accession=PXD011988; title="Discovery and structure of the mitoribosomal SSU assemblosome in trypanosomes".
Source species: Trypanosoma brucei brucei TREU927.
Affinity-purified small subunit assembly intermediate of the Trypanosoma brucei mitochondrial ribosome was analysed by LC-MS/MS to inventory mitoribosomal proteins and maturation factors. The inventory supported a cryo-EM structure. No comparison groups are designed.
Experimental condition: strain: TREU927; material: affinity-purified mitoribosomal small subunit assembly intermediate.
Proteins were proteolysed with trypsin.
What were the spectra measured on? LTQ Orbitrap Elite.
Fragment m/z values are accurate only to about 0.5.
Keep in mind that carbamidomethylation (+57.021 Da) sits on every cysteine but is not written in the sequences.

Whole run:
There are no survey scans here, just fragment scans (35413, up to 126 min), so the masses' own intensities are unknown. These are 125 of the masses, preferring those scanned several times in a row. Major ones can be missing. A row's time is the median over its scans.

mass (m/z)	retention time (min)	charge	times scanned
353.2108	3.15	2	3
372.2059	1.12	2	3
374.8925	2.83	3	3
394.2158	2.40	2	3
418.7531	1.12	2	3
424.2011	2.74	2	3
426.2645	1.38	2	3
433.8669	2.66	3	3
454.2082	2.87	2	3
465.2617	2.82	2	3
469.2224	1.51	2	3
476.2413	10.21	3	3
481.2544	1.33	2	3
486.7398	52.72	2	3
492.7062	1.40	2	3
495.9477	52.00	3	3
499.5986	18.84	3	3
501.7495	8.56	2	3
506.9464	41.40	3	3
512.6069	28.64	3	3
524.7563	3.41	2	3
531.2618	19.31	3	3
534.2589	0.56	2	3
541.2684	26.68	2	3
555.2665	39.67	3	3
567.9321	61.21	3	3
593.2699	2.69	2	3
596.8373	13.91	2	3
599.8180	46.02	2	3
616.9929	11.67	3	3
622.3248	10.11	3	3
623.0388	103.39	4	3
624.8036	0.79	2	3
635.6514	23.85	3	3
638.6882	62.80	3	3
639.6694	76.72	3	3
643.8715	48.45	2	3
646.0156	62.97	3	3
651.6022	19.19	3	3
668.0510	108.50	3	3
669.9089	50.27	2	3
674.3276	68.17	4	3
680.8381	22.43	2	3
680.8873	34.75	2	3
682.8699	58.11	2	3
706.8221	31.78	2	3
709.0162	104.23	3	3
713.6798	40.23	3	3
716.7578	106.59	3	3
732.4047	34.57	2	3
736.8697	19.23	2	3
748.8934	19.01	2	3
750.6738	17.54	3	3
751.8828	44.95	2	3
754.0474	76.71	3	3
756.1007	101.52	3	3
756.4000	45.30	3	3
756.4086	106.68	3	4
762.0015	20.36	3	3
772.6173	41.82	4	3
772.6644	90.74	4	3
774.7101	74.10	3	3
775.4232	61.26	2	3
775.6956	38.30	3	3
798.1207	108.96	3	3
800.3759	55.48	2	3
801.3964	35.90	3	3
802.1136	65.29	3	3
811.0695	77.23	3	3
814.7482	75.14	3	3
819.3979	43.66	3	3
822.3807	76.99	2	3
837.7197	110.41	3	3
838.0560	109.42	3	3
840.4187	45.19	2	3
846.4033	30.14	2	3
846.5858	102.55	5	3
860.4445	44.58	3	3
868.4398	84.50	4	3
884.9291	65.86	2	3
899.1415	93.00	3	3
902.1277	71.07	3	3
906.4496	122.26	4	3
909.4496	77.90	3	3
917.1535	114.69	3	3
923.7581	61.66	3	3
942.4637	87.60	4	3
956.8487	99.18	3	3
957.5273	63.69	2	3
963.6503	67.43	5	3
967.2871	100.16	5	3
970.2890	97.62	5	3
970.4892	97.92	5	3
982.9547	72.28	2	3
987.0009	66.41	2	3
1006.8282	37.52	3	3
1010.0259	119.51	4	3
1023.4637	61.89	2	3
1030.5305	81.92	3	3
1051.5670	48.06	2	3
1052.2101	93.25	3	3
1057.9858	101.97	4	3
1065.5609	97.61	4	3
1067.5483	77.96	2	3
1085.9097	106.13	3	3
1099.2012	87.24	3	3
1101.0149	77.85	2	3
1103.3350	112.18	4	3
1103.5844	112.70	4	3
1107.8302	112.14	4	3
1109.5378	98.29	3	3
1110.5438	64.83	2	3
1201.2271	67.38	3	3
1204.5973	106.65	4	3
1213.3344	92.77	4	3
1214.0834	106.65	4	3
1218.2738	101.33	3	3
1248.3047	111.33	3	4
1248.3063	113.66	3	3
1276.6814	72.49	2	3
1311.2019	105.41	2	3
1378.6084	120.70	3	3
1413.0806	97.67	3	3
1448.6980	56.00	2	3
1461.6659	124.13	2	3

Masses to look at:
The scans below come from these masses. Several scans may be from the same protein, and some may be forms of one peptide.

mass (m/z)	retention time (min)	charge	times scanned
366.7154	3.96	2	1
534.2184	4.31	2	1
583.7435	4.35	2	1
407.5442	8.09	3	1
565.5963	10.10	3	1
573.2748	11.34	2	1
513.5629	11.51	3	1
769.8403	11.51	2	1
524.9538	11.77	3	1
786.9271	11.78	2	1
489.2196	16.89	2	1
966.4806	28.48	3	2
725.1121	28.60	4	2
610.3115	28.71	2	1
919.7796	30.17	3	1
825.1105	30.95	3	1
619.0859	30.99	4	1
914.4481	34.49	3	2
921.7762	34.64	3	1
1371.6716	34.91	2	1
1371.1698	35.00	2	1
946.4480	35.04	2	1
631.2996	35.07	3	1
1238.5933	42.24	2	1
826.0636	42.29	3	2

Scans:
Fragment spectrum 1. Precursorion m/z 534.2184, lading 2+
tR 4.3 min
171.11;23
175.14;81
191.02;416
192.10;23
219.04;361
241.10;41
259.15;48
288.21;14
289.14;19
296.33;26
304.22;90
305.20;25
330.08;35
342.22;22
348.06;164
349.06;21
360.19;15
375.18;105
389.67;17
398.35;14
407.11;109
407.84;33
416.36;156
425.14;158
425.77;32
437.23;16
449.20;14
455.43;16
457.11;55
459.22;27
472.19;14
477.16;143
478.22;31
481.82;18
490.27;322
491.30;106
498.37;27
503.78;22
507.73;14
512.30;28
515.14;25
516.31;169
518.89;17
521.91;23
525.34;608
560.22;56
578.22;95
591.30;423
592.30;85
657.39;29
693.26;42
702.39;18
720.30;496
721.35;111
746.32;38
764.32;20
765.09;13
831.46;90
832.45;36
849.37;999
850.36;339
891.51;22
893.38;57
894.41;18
Rank 1: SMEETDAER
Match probability: 0.99
Peak labels: y1 = 175.14; a2 = 191.02; b2 = 219.04; y5(2+) = 296.33; y2 = 304.22; b3-18 = 330.08; b3 = 348.06; y3 = 375.18; y7-18(2+) = 416.36; y7(2+) = 425.14; b4-18 = 459.22; b4 = 477.16; b4 M+1 = 478.22; y4 = 490.27; y4 M+1 = 491.30; prec-18(2+) = 525.34; b5-18 = 560.22; b5 = 578.22; y5 = 591.30; y5 M+1 = 592.30; b6 = 693.26; y6 = 720.30; y6 M+1 = 721.35; b7-18 = 746.32; b7 = 764.32; y7-18 = 831.46; y7-18 M+1 = 832.45; y7 = 849.37; y7 M+1 = 850.36; b8 = 893.38; b8 M+1 = 894.41

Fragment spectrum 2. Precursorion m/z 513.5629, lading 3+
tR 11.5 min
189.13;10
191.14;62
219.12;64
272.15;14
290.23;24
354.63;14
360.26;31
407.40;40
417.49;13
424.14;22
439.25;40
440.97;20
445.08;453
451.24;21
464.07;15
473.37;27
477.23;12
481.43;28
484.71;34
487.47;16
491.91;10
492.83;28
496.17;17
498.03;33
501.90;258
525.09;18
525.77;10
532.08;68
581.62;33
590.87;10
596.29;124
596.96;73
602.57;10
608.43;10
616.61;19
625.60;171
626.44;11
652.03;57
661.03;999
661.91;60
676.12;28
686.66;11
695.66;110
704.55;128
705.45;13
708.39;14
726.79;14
Against scan 1, the neutral mass is about 471.24 Da heavier. The peaks in common include scan 1's b2. Shifted by that mass, divided by the ion's charge: scan 1's y5(2+) to 532.08 (y9(2+) here), y7(2+) to 661.03 (y11(2+) here).
Rank 1: SMEETDAEREVSR
Match probability: 0.99
Peak labels: a2 = 191.14; b2 = 219.12; y8(2+) = 481.43; y9(2+) = 532.08; y10(2+) = 596.29; y11(2+) = 661.03

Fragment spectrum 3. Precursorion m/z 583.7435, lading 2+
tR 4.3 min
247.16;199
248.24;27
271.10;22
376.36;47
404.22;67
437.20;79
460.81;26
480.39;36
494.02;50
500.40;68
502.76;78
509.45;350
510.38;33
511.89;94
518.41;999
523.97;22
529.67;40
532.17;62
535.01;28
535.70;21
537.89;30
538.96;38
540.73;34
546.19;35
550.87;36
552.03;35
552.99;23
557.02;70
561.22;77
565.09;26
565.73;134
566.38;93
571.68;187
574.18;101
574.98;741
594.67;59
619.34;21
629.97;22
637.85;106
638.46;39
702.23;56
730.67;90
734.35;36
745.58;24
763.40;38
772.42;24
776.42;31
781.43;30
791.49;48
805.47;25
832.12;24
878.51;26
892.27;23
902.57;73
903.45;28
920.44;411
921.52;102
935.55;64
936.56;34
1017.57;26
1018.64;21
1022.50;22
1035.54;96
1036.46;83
Rank 1: SGSGDKSDGEDL
Match probability: 0.99
Peak labels: y2 = 247.16; b4-18 = 271.10; b5 = 404.22; b11-18(2+) = 509.45; y10(2+) = 511.89; b11(2+) = 518.41; b6 = 532.17; prec-18(2+) = 574.98; b7 = 619.34; b8 = 734.35; b9 = 791.49; y8 = 878.51; b10 = 920.44; b10 M+1 = 921.52; y9 = 935.55; y9 M+1 = 936.56; b11-18 = 1017.57; b11-18 M+1 = 1018.64; y10 = 1022.50; b11 = 1035.54

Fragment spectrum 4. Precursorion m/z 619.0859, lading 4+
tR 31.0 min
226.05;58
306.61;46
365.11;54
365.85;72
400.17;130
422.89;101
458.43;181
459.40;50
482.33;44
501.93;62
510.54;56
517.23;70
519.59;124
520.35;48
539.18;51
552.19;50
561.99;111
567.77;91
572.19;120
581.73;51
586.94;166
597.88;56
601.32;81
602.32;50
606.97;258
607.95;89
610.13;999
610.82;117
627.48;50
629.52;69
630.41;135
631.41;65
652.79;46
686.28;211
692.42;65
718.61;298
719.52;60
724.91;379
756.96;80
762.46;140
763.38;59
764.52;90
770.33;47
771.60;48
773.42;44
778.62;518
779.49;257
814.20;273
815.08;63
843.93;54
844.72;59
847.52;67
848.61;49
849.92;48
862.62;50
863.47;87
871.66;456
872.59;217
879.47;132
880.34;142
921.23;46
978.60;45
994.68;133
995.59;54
Rank 1: AVIPTHEVLMQKPELAAGSTPGAR
Match probability: 0.90
Peak labels: y4 = 400.17; b5 = 482.33; b16(3+) = 586.94; b6-18 = 601.32; b11(2+) = 610.13; b14-18(2+) = 778.62; y16(2+) = 814.20; b15(2+) = 843.93; b8 = 847.52; y17(2+) = 863.47; b16(2+) = 879.47

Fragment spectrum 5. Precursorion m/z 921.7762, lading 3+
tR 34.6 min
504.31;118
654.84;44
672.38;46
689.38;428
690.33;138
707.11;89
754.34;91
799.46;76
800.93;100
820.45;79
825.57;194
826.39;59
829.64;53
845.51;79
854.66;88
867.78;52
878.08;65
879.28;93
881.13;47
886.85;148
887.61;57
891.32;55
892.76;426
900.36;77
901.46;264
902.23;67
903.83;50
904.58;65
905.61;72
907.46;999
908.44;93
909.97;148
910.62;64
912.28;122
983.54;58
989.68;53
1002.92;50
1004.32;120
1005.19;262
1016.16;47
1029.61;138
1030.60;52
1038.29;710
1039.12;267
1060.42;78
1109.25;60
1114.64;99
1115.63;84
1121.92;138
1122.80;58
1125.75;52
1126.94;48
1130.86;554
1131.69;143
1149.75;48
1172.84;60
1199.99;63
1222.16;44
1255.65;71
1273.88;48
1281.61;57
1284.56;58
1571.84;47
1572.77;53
Rank 1: SIFRPPTVSEGAGGTPSAPAGDANTPMR, carrying a sodium ion in place of a proton (+21.982 Da) at an undetermined site
Match probability: 0.40
Peak labels: y4 or b4 = 504.31; y6-17 = 672.38; y6 = 689.38; y6 M+1 = 690.33; b7 = 799.46; y18(2+) = 825.57; y27(3+) = 892.76; b19(2+) = 905.61; b22(2+) = 1038.29; b10 = 1114.64; b10 M+1 = 1115.63; b24(2+) or y24(2+) = 1130.86; b13-18 = 1281.61

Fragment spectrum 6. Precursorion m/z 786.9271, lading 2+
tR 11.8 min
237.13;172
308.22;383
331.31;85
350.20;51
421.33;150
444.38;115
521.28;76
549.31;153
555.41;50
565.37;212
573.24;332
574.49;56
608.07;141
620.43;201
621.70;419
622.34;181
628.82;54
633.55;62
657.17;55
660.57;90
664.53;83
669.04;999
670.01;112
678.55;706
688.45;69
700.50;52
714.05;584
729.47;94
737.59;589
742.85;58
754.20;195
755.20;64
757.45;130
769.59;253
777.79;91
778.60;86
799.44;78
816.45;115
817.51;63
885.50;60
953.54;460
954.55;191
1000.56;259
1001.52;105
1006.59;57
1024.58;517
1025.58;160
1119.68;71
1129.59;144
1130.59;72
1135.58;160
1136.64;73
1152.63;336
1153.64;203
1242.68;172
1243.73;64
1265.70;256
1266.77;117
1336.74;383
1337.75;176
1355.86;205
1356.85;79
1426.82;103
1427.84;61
Rank 1: VHALQAHQDELLAK
Match probability: 0.99
Peak labels: b2 = 237.13; b3 = 308.22; y3 = 331.31; b4 = 421.33; y4 = 444.38; a5 = 521.28; b5 = 549.31; y5-18 = 555.41; b10(2+) = 565.37; y5 = 573.24; b6 = 620.43; b11(2+) = 621.70; y11(2+) = 633.55; y12(2+) = 669.04; b12(2+) = 678.55; y6 = 688.45; b13(2+) = 714.05; a7 = 729.47; y13(2+) = 737.59; b7 = 757.45; prec-18(2+) = 777.79; y7-17 = 799.44; y7 = 816.45; y7 M+1 = 817.51; b8 = 885.50; y8 = 953.54; y8 M+1 = 954.55; b9 = 1000.56; b9 M+1 = 1001.52; y9-18 = 1006.59; y9 = 1024.58; y9 M+1 = 1025.58; b10 = 1129.59; b10 M+1 = 1130.59; y10-17 = 1135.58; y10-17 M+1 = 1136.64; y10 = 1152.63; y10 M+1 = 1153.64; b11 = 1242.68; b11 M+1 = 1243.73; y11 = 1265.70; y11 M+1 = 1266.77; y12 = 1336.74; b12 = 1355.86; b12 M+1 = 1356.85; b13 = 1426.82; b13 M+1 = 1427.84

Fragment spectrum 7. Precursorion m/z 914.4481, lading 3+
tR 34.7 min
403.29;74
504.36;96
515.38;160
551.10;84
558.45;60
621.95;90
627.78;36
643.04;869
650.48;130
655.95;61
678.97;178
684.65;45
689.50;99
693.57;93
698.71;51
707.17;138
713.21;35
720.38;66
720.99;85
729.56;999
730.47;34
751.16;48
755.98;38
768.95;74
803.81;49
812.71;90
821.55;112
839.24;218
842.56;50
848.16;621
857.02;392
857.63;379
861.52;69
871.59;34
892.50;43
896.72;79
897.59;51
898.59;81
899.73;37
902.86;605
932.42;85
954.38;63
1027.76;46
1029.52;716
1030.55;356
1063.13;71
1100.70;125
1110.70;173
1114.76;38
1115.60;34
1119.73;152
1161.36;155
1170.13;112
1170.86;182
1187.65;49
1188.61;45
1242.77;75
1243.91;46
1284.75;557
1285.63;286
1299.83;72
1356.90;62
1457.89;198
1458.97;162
Rank 1: SIFRPPTVSEGAGGTPSAPAGDANTPMR
Match probability: 0.99
Peak labels: y3 = 403.29; y4 = 504.36; y10(2+) = 515.38; y11(2+) = 551.10; b12(2+) = 621.95; y13(2+) = 643.04; b13(2+) = 650.48; b14(2+) = 678.97; y6 = 689.50; y14(2+) = 693.57; b15(2+) = 729.56; b17-18(2+) = 812.71; b17(2+) = 821.55; y26(3+) or b18-18(2+) = 848.16; b18(2+) = 857.02; y8 = 861.52; b19-18(2+) = 896.72; b8 = 898.59; b8 M+1 = 899.73; y9 or b20-18(2+) = 932.42; y10 = 1029.52; y10 M+1 = 1030.55; y11 = 1100.70; b24-18(2+) or y24-18(2+) = 1110.70; b10 = 1114.76; b10 M+1 = 1115.60; y24(2+) or b24(2+) = 1119.73; b25-18(2+) = 1161.36; b25(2+) = 1170.13; y12 = 1187.65; y12 M+1 = 1188.61; b12 = 1242.77; b12 M+1 = 1243.91; y13 = 1284.75; y13 M+1 = 1285.63; b13 = 1299.83; b14 = 1356.90; b15 = 1457.89; b15 M+1 = 1458.97

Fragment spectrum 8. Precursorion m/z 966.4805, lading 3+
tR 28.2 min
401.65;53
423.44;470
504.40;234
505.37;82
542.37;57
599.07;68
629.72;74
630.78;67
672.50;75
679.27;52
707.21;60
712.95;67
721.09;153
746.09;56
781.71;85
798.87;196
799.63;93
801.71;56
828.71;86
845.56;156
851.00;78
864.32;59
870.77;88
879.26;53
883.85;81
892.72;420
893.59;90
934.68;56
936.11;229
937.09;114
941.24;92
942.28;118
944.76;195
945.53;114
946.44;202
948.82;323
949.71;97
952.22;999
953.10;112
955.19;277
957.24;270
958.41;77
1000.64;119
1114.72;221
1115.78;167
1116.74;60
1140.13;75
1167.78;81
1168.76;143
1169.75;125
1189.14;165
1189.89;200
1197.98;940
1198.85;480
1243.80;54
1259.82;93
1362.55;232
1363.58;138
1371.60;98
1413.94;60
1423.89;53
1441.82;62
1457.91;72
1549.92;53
Compared with scan 7, this peptide measures about 156.10 Da heavier. The peaks in common include that scan's b10, b14(2+) and b15. Shifted by that mass: scan 7's y6 to 845.56 (y7 here).
Rank 1: SIFRPPTVSEGAGGTPSAPAGDANTPMRR
Match probability: 0.99
Peak labels: y7(2+) = 423.44; b4 = 504.40; b4 M+1 = 505.37; y4-17 = 542.37; y13(2+) = 672.50; b14(2+) = 679.27; y25(3+) = 798.87; y17(2+) = 828.71; y7 = 845.56; y26(3+) = 851.00; y18(2+) = 864.32; y19(2+) = 892.72; b20(2+) = 941.24; y20(2+) = 957.24; y21(2+) or y9-17 = 1000.64; b10 = 1114.72; b10 M+1 = 1115.78; y24-18(2+) = 1140.13; y11-18 = 1167.78; y25(2+) = 1197.98; b28(2+) = 1362.55; b15 = 1457.91

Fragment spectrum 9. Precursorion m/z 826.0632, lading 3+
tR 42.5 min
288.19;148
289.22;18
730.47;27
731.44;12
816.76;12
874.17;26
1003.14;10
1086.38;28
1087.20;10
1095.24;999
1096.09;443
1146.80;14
Rank 1: ALSETIDDISREEEEREADIR
Match probability: 0.60
Peak labels: y2 = 288.19; y14(2+) = 874.17; b19(2+) = 1095.24

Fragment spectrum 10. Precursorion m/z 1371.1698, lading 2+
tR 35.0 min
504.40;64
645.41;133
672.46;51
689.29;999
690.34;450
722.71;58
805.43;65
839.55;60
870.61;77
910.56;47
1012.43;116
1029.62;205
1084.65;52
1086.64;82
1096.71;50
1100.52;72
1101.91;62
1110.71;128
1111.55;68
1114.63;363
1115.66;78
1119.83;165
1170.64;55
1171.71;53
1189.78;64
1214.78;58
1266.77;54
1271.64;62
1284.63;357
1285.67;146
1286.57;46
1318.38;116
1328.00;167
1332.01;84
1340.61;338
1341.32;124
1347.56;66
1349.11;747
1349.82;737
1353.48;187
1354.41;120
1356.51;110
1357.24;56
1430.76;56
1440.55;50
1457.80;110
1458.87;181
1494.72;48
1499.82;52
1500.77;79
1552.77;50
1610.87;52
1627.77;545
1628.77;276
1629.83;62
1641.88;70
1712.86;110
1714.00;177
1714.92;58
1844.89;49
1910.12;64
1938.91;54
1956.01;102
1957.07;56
Same neutral mass as scan 7, in a different charge state and at about the same time. The peaks in common include that scan's b10, b15, y6, y10, y11 and y13.
Rank 1: SIFRPPTVSEGAGGTPSAPAGDANTPMR
Match probability: 0.90
Peak labels: y6-17 = 672.46; y6 = 689.29; y6 M+1 = 690.34; y18-18(2+) = 805.43; a8 = 870.61; y10-17 = 1012.43; y10 = 1029.62; a10 = 1086.64; b10-18 = 1096.71; y11 = 1100.52; y24-18(2+) or b24-18(2+) = 1110.71; b10 = 1114.63; b10 M+1 = 1115.66; y24(2+) or b24(2+) = 1119.83; a12 = 1214.78; y13 = 1284.63; y13 M+1 = 1285.67; y27(2+) = 1328.00; b15 = 1457.80; y16 = 1499.82; y17-18 = 1552.77; y18-17 = 1610.87; y18 = 1627.77; y18 M+1 = 1628.77; b17 = 1641.88; b18 = 1712.86

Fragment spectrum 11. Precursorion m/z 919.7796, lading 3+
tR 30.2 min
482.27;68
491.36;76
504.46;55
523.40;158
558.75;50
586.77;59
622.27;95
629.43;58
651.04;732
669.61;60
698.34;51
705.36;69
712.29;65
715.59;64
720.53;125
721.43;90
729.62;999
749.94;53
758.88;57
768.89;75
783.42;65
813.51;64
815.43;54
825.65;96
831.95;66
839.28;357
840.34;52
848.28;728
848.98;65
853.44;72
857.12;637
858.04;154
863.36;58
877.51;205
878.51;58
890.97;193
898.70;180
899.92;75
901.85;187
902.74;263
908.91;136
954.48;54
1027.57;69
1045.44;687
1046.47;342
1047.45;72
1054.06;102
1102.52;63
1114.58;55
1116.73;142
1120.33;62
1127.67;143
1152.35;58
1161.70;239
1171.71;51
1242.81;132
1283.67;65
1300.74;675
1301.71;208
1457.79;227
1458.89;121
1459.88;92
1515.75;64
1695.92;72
Compared with scan 10, this peptide measures about 15.99 Da heavier. Recurring here: that scan's b10 and b15. Moved by the same mass: scan 10's y6 to 705.36, y10 to 1045.44, y11 to 1116.73, y13 to 1300.74, y16 to 1515.75.
Rank 1: SIFRPPTVSEGAGGTPSAPAGDANTPM(ox)R
Match probability: 0.90
Peak labels: b4 = 504.46; y10(2+) = 523.40; b12(2+) = 622.27; b6 = 698.34; y6 = 705.36; b15-18(2+) = 720.53; b15(2+) = 729.62; b18-18(2+) = 848.28; y26(3+) = 853.44; b18(2+) = 857.12; y8 = 877.51; y8 M+1 = 878.51; y27(3+) = 890.97; b8 = 898.70; y10 = 1045.44; y10 M+1 = 1046.47; b10 = 1114.58; y11 = 1116.73; y24(2+) = 1127.67; b11 = 1171.71; b12 = 1242.81; y13 = 1300.74; y13 M+1 = 1301.71; b15 = 1457.79; y16 = 1515.75

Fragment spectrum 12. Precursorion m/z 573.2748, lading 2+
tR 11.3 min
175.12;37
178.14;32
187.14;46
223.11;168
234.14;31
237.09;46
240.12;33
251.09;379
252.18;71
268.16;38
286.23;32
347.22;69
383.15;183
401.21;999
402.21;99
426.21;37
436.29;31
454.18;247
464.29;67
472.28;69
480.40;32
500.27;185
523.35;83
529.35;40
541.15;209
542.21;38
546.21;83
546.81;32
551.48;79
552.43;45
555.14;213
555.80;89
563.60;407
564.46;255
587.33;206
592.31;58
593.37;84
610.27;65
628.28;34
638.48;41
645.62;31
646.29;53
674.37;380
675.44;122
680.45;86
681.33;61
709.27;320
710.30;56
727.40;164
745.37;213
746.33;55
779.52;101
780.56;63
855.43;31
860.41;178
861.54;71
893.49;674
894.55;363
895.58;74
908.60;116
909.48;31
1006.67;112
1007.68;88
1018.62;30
Rank 1: EGVDASSVPER
Match probability: 0.99
Peak labels: y1 = 175.12; b2 = 187.14; b3-18 = 268.16; b4-18 = 383.15; y3 or b4 = 401.21; b5-18 = 454.18; b5 = 472.28; y9(2+) = 480.40; y4 = 500.27; b6-18 = 541.15; b6-18 M+1 = 542.21; y5 = 587.33; b7-18 = 628.28; b7 = 646.29; y6 = 674.37; y6 M+1 = 675.44; y7-18 or b8-18 = 727.40; y7 or b8 = 745.37; y8 = 860.41; y8 M+1 = 861.54

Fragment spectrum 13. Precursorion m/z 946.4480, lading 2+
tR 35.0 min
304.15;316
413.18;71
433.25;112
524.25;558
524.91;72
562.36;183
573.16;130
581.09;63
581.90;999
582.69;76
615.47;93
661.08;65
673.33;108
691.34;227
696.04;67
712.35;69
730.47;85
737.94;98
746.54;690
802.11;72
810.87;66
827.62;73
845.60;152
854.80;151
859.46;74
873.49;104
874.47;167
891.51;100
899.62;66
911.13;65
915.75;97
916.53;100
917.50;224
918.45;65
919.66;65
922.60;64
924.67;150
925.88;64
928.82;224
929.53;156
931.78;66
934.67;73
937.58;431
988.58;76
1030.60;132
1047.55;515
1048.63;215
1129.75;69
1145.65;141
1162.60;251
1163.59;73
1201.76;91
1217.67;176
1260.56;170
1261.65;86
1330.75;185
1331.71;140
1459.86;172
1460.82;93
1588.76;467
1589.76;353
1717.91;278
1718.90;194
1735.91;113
Rank 1: ALSETIDDISREEEER
Match probability: 0.99
Peak labels: y2 = 304.15; y3 = 433.25; y8(2+) = 524.25; y4 = 562.36; y9(2+) = 581.90; b6 = 615.47; y5-18 = 673.33; y5 = 691.34; y11(2+) = 696.04; b7-18 = 712.35; b7 = 730.47; y12(2+) = 746.54; y13-18(2+) = 802.11; y13(2+) = 810.87; b8 or y14-18(2+) = 845.60; y14(2+) = 854.80; b15(2+) = 859.46; y15(2+) = 911.13; y7-18 = 916.53; y7-17 = 917.50; y7-17 M+1 = 918.45; y7 = 934.67; prec-18(2+) = 937.58; y8-17 = 1030.60; y8 = 1047.55; y8 M+1 = 1048.63; y9-17 = 1145.65; y9 = 1162.60; y9 M+1 = 1163.59; b11 = 1201.76; y10-17 = 1260.56; y10-17 M+1 = 1261.65; b12 = 1330.75; b12 M+1 = 1331.71; b13 = 1459.86; b13 M+1 = 1460.82; b14 = 1588.76; b14 M+1 = 1589.76; b15 = 1717.91; b15 M+1 = 1718.90

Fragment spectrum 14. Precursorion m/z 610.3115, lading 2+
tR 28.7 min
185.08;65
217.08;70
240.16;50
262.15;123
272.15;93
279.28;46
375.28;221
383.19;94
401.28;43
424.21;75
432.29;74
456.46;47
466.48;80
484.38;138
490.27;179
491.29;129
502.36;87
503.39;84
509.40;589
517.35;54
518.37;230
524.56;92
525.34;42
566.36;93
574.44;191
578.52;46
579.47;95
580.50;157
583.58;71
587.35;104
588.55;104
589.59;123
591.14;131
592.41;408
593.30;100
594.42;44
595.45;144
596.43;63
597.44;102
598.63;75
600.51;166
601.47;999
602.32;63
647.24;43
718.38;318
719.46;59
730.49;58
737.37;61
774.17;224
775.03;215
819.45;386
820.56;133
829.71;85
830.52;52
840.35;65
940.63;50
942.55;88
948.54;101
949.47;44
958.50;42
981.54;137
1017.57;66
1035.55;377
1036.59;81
Compared with scan 13, this peptide measures about 672.27 Da lighter. The peaks in common include that scan's b7. Shifted by that mass, divided by the ion's charge: scan 13's y7 to 262.15 (y2 here), y8 to 375.28 (y3 here), y9 to 490.27 (y4 here), y14(2+) to 518.37 (y9(2+) here).
Rank 1: ALSETIDDISR
Match probability: 0.99
Peak labels: b2 = 185.08; y2 = 262.15; b3 = 272.15; y3 = 375.28; b4-18 = 383.19; b4 = 401.28; y4 = 490.27; b5 = 502.36; y9-18(2+) = 509.40; y9(2+) = 518.37; a6 or y5-18 = 587.35; b6-18 = 597.44; prec-18(2+) = 601.47; y6 = 718.38; y6 M+1 = 719.46; b7 = 730.49; y7 = 819.45; y7 M+1 = 820.56; b9-18 = 940.63; y8 = 948.54; y8 M+1 = 949.47; b9 = 958.50; y9 = 1035.55; y9 M+1 = 1036.59

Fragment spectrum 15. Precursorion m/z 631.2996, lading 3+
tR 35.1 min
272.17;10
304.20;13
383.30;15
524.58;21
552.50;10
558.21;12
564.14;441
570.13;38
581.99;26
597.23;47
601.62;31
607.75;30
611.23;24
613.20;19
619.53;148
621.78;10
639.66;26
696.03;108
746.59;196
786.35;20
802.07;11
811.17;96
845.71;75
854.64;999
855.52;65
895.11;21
The same neutral mass as scan 13, at another charge and at about the same time. Shared peaks include that scan's y2, y8(2+), y9(2+), y11(2+), y12(2+), y13(2+) and y14(2+).
Rank 1: ALSETIDDISREEEER
Match probability: 0.99
Peak labels: b3 = 272.17; y2 = 304.20; y8(2+) = 524.58; y14-18(3+) = 564.14; y14(3+) = 570.13; y9(2+) = 581.99; b6-18 = 597.23; y15(3+) = 607.75; y10(2+) = 639.66; y11(2+) = 696.03; y12(2+) = 746.59; y13(2+) = 811.17; y14(2+) = 854.64

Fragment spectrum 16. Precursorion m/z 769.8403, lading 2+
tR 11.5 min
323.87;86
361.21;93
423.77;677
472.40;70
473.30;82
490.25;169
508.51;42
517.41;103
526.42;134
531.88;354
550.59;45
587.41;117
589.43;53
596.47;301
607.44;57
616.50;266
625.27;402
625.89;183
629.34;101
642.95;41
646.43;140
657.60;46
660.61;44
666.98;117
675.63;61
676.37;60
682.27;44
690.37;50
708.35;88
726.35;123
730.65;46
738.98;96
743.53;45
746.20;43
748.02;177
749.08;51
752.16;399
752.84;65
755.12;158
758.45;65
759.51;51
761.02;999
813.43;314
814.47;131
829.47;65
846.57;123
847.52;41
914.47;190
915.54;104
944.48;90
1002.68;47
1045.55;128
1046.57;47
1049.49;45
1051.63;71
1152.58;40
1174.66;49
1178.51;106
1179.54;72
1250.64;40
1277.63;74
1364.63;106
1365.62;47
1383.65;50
Compared with scan 1, this peptide measures about 471.24 Da heavier. Shifted by that mass, divided by the ion's charge: that scan's b5 to 1049.49 (b9 here), b8 to 1364.63 (b12 here), y1 to 646.43 (y5 here), y3 to 846.57 (y7 here), y5(2+) to 531.88 (y9(2+) here).
Rank 1: SMEETDAEREVSR
Match probability: 0.99
Peak labels: y3 = 361.21; y7(2+) = 423.77; y4-17 = 473.30; y4 = 490.25; y9(2+) = 531.88; y10-18(2+) = 587.41; y10(2+) = 596.47; y5-17 = 629.34; y5 = 646.43; y12(2+) = 726.35; y6-17 = 758.45; prec-18(2+) = 761.02; y7-17 = 829.47; y7 = 846.57; y7 M+1 = 847.52; y8-17 = 944.48; y9-17 = 1045.55; y9-17 M+1 = 1046.57; b9 = 1049.49; y10-17 = 1174.66; b10 = 1178.51; b10 M+1 = 1179.54; b11 = 1277.63; b12 = 1364.63; b12 M+1 = 1365.62

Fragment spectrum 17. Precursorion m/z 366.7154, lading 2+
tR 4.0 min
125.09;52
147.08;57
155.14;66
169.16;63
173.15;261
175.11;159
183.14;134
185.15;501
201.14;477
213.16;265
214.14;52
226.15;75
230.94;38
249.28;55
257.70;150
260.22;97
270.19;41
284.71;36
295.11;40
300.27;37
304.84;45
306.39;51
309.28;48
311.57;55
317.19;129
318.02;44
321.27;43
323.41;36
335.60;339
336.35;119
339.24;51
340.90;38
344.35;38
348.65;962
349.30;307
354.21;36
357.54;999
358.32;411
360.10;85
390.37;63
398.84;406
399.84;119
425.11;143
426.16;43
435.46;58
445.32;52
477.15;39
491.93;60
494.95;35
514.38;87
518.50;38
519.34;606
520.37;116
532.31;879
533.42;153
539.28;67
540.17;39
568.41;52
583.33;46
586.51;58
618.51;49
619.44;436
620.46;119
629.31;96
Rank 1: LSSQGLK
Match probability: 0.95
Peak labels: y1 = 147.08; a2 = 173.15; b2-18 = 183.14; b2 = 201.14; y5-18(2+) = 257.70; y2 or a3 = 260.22; b3-18 = 270.19; y3 = 317.19; prec-18(2+) = 357.54; y4 = 445.32; y5-18 = 514.38; y5 = 532.31; y5 M+1 = 533.42; b6-18 = 568.41; y6 = 619.44; y6 M+1 = 620.46

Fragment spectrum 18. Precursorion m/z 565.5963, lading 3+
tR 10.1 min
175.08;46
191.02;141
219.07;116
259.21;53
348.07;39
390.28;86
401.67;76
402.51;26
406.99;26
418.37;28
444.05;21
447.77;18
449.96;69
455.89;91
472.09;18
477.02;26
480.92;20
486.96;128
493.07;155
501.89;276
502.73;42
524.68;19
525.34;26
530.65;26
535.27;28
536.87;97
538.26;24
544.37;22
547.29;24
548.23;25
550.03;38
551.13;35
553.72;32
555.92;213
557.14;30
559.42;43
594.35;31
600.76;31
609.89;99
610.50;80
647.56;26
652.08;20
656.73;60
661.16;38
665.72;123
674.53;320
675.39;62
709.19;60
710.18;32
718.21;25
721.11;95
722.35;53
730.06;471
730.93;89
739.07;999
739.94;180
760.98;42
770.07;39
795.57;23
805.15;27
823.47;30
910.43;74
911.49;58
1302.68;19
Compared with scan 2, the neutral mass is about 156.10 Da heavier. Recurring here: scan 2's b2. Shifted by that mass, divided by the ion's charge: that scan's y8(2+) to 559.42 (y9(2+) here), y9(2+) to 609.89 (y10(2+) here), y10(2+) to 674.53 (y11(2+) here), y11(2+) to 739.07 (y12(2+) here).
Rank 1: SMEETDAEREVSRR
Match probability: 0.99
Peak labels: y1 = 175.08; a2 = 191.02; b2 = 219.07; y4(2+) = 259.21; b3 = 348.07; y3 = 418.37; b4 = 477.02; y12-18(3+) = 486.96; y12(3+) or y8-18(2+) = 493.07; y8(2+) = 501.89; b9(2+) = 525.34; y13(3+) = 536.87; y9(2+) = 559.42; y10(2+) = 609.89; y11-18(2+) or y11-17(2+) = 665.72; y11(2+) = 674.53; y12-18(2+) = 730.06; y12(2+) = 739.07; b13(2+) = 760.98

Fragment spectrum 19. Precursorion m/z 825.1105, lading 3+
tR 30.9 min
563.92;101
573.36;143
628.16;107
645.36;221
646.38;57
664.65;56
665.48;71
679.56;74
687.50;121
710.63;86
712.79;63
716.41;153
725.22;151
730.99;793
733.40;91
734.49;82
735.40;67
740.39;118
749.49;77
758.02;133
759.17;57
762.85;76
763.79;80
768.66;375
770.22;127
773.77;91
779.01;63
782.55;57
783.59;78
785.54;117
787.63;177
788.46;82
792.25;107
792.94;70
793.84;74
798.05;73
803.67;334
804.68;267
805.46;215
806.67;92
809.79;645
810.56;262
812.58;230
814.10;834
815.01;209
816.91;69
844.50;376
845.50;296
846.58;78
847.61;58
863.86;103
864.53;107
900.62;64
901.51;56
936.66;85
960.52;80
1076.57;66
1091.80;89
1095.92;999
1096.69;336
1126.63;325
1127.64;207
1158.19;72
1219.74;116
Rank 1: AVIPTHEVLMQKPELAAGSTPGAR
Match probability: 0.90
Peak labels: y12(2+) = 563.92; y13(2+) = 628.16; y7 = 645.36; y7 M+1 = 646.38; y8 = 716.41; y21(3+) = 730.99; y22(3+) = 768.66; b14(2+) or y9 = 787.63; y16(2+) = 814.10; y17(2+) = 863.86; y10 = 900.62; b9 = 960.52; b10 = 1091.80; y21(2+) = 1095.92; y12 = 1126.63; y12 M+1 = 1127.64; b11 = 1219.74

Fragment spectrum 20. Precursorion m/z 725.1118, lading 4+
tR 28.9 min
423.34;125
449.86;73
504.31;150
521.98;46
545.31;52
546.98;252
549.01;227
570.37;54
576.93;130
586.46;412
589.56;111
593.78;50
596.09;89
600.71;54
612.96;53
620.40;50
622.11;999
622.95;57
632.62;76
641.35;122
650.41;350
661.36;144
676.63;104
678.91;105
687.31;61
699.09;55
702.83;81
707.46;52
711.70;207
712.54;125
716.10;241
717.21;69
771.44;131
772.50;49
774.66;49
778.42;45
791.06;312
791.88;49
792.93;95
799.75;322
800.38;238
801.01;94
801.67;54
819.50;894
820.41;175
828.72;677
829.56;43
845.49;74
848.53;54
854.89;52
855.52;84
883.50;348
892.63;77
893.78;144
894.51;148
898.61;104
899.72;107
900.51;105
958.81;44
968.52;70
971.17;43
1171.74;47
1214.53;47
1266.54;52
The same neutral mass as scan 8, in a different charge state. Recurring here: that scan's b4, b14(2+), y7, y7(2+), y17(2+) and y19(2+).
Rank 1: SIFRPPTVSEGAGGTPSAPAGDANTPMRR
Match probability: 0.90
Peak labels: y7(2+) = 423.34; b8(2+) = 449.86; b4 = 504.31; b11(2+) = 586.46; b12(2+) = 622.11; b13(2+) = 650.41; b14(2+) = 678.91; y15(2+) or a7 = 771.44; y16-18(2+) = 791.06; y16(2+) = 799.75; y17-18(2+) = 819.50; y17(2+) = 828.72; y7 = 845.49; y19-18(2+) = 883.50; y19(2+) = 892.63; b8 = 898.61; b9-17 = 968.52; b11 = 1171.74

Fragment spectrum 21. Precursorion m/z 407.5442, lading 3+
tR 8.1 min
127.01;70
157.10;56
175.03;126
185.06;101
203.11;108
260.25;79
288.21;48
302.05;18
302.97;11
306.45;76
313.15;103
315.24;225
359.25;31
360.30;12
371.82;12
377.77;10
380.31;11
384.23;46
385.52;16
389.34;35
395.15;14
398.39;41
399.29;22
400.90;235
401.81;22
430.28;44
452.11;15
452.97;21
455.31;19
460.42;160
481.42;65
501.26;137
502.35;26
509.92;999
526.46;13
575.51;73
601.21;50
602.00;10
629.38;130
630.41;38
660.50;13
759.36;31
Rank 1: AMVSAKEEDLK
Match probability: 0.99
Peak labels: a2 = 175.03; b2-18 = 185.06; b2 = 203.11; y2 = 260.25; b7(2+) = 359.25; b4 = 389.34; y8(2+) or b5 = 460.42; b9(2+) = 481.42; y9-18(2+) or y9-17(2+) = 501.26; y9(2+) = 509.92; y10(2+) = 575.51

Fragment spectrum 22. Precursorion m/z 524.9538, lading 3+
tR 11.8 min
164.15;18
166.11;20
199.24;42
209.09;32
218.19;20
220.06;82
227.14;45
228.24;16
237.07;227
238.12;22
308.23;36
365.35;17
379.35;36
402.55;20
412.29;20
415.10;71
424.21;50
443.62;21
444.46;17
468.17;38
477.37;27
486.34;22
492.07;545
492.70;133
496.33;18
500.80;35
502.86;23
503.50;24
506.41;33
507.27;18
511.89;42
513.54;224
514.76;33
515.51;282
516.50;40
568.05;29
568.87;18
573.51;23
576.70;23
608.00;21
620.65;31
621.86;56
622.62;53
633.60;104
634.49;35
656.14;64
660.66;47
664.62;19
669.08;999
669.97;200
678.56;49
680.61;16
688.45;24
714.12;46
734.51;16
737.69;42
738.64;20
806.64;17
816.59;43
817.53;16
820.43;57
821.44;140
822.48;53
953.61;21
Same neutral mass as scan 6, in a different charge state and at about the same time. Recurring here: scan 6's b13(2+), y5, y6, y7, y8, y11(2+), y12(2+) and y13(2+).
Rank 1: VHALQAHQDELLAK
Match probability: 0.99
Peak labels: a2 = 209.09; b2-17 = 220.06; b2 = 237.07; b3 = 308.23; y8(2+) = 477.37; y13(3+) or b9-18(2+) = 492.07; b9(2+) = 500.80; y5 = 573.51; y10(2+) = 576.70; b11(2+) = 621.86; y11(2+) = 633.60; y12(2+) = 669.08; b12(2+) = 678.56; y6 = 688.45; b13(2+) = 714.12; y13(2+) = 737.69; y7 = 816.59; y7 M+1 = 817.53; y8 = 953.61

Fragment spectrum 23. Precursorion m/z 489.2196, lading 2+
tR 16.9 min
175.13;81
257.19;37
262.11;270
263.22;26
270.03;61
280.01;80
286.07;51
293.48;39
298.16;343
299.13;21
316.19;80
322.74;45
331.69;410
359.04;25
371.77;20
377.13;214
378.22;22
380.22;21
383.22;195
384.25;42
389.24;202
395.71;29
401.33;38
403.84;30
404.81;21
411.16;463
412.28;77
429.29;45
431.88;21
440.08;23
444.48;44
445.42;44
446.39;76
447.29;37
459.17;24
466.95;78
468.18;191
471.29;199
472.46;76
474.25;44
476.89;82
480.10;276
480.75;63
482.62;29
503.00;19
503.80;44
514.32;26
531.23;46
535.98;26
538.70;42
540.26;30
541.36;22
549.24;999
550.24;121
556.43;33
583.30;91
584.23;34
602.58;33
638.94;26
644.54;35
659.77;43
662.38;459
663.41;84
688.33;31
Rank 1: EWLGDDSR
Match probability: 0.85
Peak labels: y1 = 175.13; y2 = 262.11; b2-18 = 298.16; b2 = 316.19; y6(2+) = 331.69; y3 = 377.13; y3 M+1 = 378.22; a3 = 401.33; b3-18 = 411.16; b3-18 M+1 = 412.28; b3 = 429.29; b4-18 = 468.18; y4-18 = 474.25; prec-18(2+) = 480.10; y5-18 = 531.23; y5 = 549.24; y5 M+1 = 550.24; b5-18 = 583.30; b5-18 M+1 = 584.23; y6 = 662.38; y6 M+1 = 663.41

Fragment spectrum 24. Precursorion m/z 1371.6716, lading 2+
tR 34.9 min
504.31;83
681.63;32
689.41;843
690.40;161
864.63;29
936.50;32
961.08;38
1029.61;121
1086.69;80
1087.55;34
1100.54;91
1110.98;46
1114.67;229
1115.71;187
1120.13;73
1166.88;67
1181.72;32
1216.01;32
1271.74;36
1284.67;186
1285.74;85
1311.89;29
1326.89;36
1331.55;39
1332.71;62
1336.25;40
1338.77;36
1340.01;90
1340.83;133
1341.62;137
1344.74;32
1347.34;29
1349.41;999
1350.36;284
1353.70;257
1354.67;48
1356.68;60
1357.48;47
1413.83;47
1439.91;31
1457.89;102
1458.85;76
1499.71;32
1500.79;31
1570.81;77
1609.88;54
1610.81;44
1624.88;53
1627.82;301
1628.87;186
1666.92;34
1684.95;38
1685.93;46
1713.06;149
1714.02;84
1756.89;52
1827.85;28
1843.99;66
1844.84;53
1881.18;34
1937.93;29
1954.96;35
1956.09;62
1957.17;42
Rank 1: SIFRPPTVSEGAGGTPSAPAGDANTPMR selected as M+1
Match probability: 0.90
Peak labels: y4 or b4 = 504.31; y6 = 689.41; y6 M+1 = 690.40; y10 = 1029.61; a10 = 1086.69; y11 = 1100.54; b10 = 1114.67; b10 M+1 = 1115.71; a13 = 1271.74; y13 = 1284.67; y13 M+1 = 1285.74; b14-18 = 1338.77; b14 = 1356.68; b14 M+1 = 1357.48; b15-18 = 1439.91; b15 = 1457.89; b15 M+1 = 1458.85; y16 = 1499.71; y16 M+1 = 1500.79; y17 = 1570.81; y18-18 = 1609.88; b17-17 = 1624.88; y18 = 1627.82; y18 M+1 = 1628.87; a18 = 1684.95; b18 = 1713.06; b18 M+1 = 1714.02; y19 = 1756.89; y20 = 1843.99; y20 M+1 = 1844.84; b21 = 1937.93

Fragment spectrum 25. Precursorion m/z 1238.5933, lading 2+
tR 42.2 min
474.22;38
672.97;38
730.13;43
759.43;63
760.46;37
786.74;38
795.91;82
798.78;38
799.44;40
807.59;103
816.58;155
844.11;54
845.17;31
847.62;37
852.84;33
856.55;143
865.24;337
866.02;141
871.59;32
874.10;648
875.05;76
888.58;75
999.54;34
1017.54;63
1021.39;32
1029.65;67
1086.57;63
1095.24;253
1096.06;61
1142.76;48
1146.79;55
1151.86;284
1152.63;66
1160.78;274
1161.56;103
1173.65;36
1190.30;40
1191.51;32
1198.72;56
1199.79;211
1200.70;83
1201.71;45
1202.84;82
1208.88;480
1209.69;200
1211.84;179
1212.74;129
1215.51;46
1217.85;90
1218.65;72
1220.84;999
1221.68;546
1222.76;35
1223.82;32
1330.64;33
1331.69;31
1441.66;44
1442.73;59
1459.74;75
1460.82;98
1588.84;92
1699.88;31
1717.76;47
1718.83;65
Relative to scan 13, this peptide measures about 584.29 Da heavier. The peaks in common include scan 13's b12, b13, b14 and b15. Shifted by that mass, divided by the ion's charge: that scan's b15(2+) to 1151.86 (b20(2+) here), y2 to 888.58 (y7 here), y3 to 1017.54 (y8 here), y8(2+) to 816.58 (y13(2+) here), y9(2+) to 874.10 (y14(2+) here).
Rank 1: ALSETIDDISREEEEREADIR
Match probability: 0.99
Peak labels: y6 = 759.43; y6 M+1 = 760.46; y13-18(2+) = 807.59; y13(2+) = 816.58; y14-18(2+) = 865.24; y14(2+) = 874.10; y7 = 888.58; y8-18 = 999.54; y8 = 1017.54; b19(2+) = 1095.24; b20(2+) = 1151.86; a11 = 1173.65; b12 = 1330.64; b12 M+1 = 1331.69; b13-18 = 1441.66; b13-17 = 1442.73; b13 = 1459.74; b14 = 1588.84; b15-18 = 1699.88; b15 = 1717.76

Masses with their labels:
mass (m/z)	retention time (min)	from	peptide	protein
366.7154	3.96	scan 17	LSSQGLK	Uncharacterized protein (Q38DK6)
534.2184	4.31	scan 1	SMEETDAER	Uncharacterized protein (Q38DK6)
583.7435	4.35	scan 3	SGSGDKSDGEDL	Uncharacterized protein (Q38DK6)
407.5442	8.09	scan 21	AMVSAKEEDLK	Uncharacterized protein (Q38DK6)
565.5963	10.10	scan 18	SMEETDAEREVSRR	Uncharacterized protein (Q38DK6)
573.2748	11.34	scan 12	EGVDASSVPER	Uncharacterized protein (Q38DK6)
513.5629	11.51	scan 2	SMEETDAEREVSR	Uncharacterized protein (Q38DK6)
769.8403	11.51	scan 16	SMEETDAEREVSR	Uncharacterized protein (Q38DK6)
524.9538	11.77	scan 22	VHALQAHQDELLAK	Uncharacterized protein (Q38DK6)
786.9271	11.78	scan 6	VHALQAHQDELLAK	Uncharacterized protein (Q38DK6)
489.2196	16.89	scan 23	EWLGDDSR	Uncharacterized protein (Q38DK6)
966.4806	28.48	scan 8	SIFRPPTVSEGAGGTPSAPAGDANTPMRR	Uncharacterized protein (Q38DK6)
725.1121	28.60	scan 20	SIFRPPTVSEGAGGTPSAPAGDANTPMRR	Uncharacterized protein (Q38DK6)
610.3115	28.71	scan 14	ALSETIDDISR	Uncharacterized protein (Q38DK6)
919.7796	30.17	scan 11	SIFRPPTVSEGAGGTPSAPAGDANTPM(ox)R	Uncharacterized protein (Q38DK6)
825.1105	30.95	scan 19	AVIPTHEVLMQKPELAAGSTPGAR	Uncharacterized protein (Q38DK6)
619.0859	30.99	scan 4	AVIPTHEVLMQKPELAAGSTPGAR	Uncharacterized protein (Q38DK6)
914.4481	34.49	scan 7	SIFRPPTVSEGAGGTPSAPAGDANTPMR	Uncharacterized protein (Q38DK6)
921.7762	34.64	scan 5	SIFRPPTVSEGAGGTPSAPAGDANTPMR and a sodium ion in place of a proton (+21.982 Da), position not fixed by the fragments (only a guess)	Uncharacterized protein (Q38DK6), if the peptide is right
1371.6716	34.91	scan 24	SIFRPPTVSEGAGGTPSAPAGDANTPMR selected as M+1	Uncharacterized protein (Q38DK6)
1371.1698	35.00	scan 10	SIFRPPTVSEGAGGTPSAPAGDANTPMR	Uncharacterized protein (Q38DK6)
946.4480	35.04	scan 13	ALSETIDDISREEEER	Uncharacterized protein (Q38DK6)
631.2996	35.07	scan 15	ALSETIDDISREEEER	Uncharacterized protein (Q38DK6)
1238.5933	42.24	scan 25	ALSETIDDISREEEEREADIR	Uncharacterized protein (Q38DK6)
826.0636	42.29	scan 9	ALSETIDDISREEEEREADIR (uncertain)	Uncharacterized protein (Q38DK6), if the peptide is right

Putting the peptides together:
- Scans 1, 2, 3, 4, 6, 7, 8, 10, 11, 12, 13, 14, 15, 16, 17, 18, 19, 20, 21, 22, 23, 24 and 25: 15 peptides of Uncharacterized protein (Tb09.211.3000, Q38DK6). These scans cover residues 237-276, 280-293, 305-333, 342-373, 387-410 and 429-440 of its 440 residues. Scans 5 and 9 may belong here too.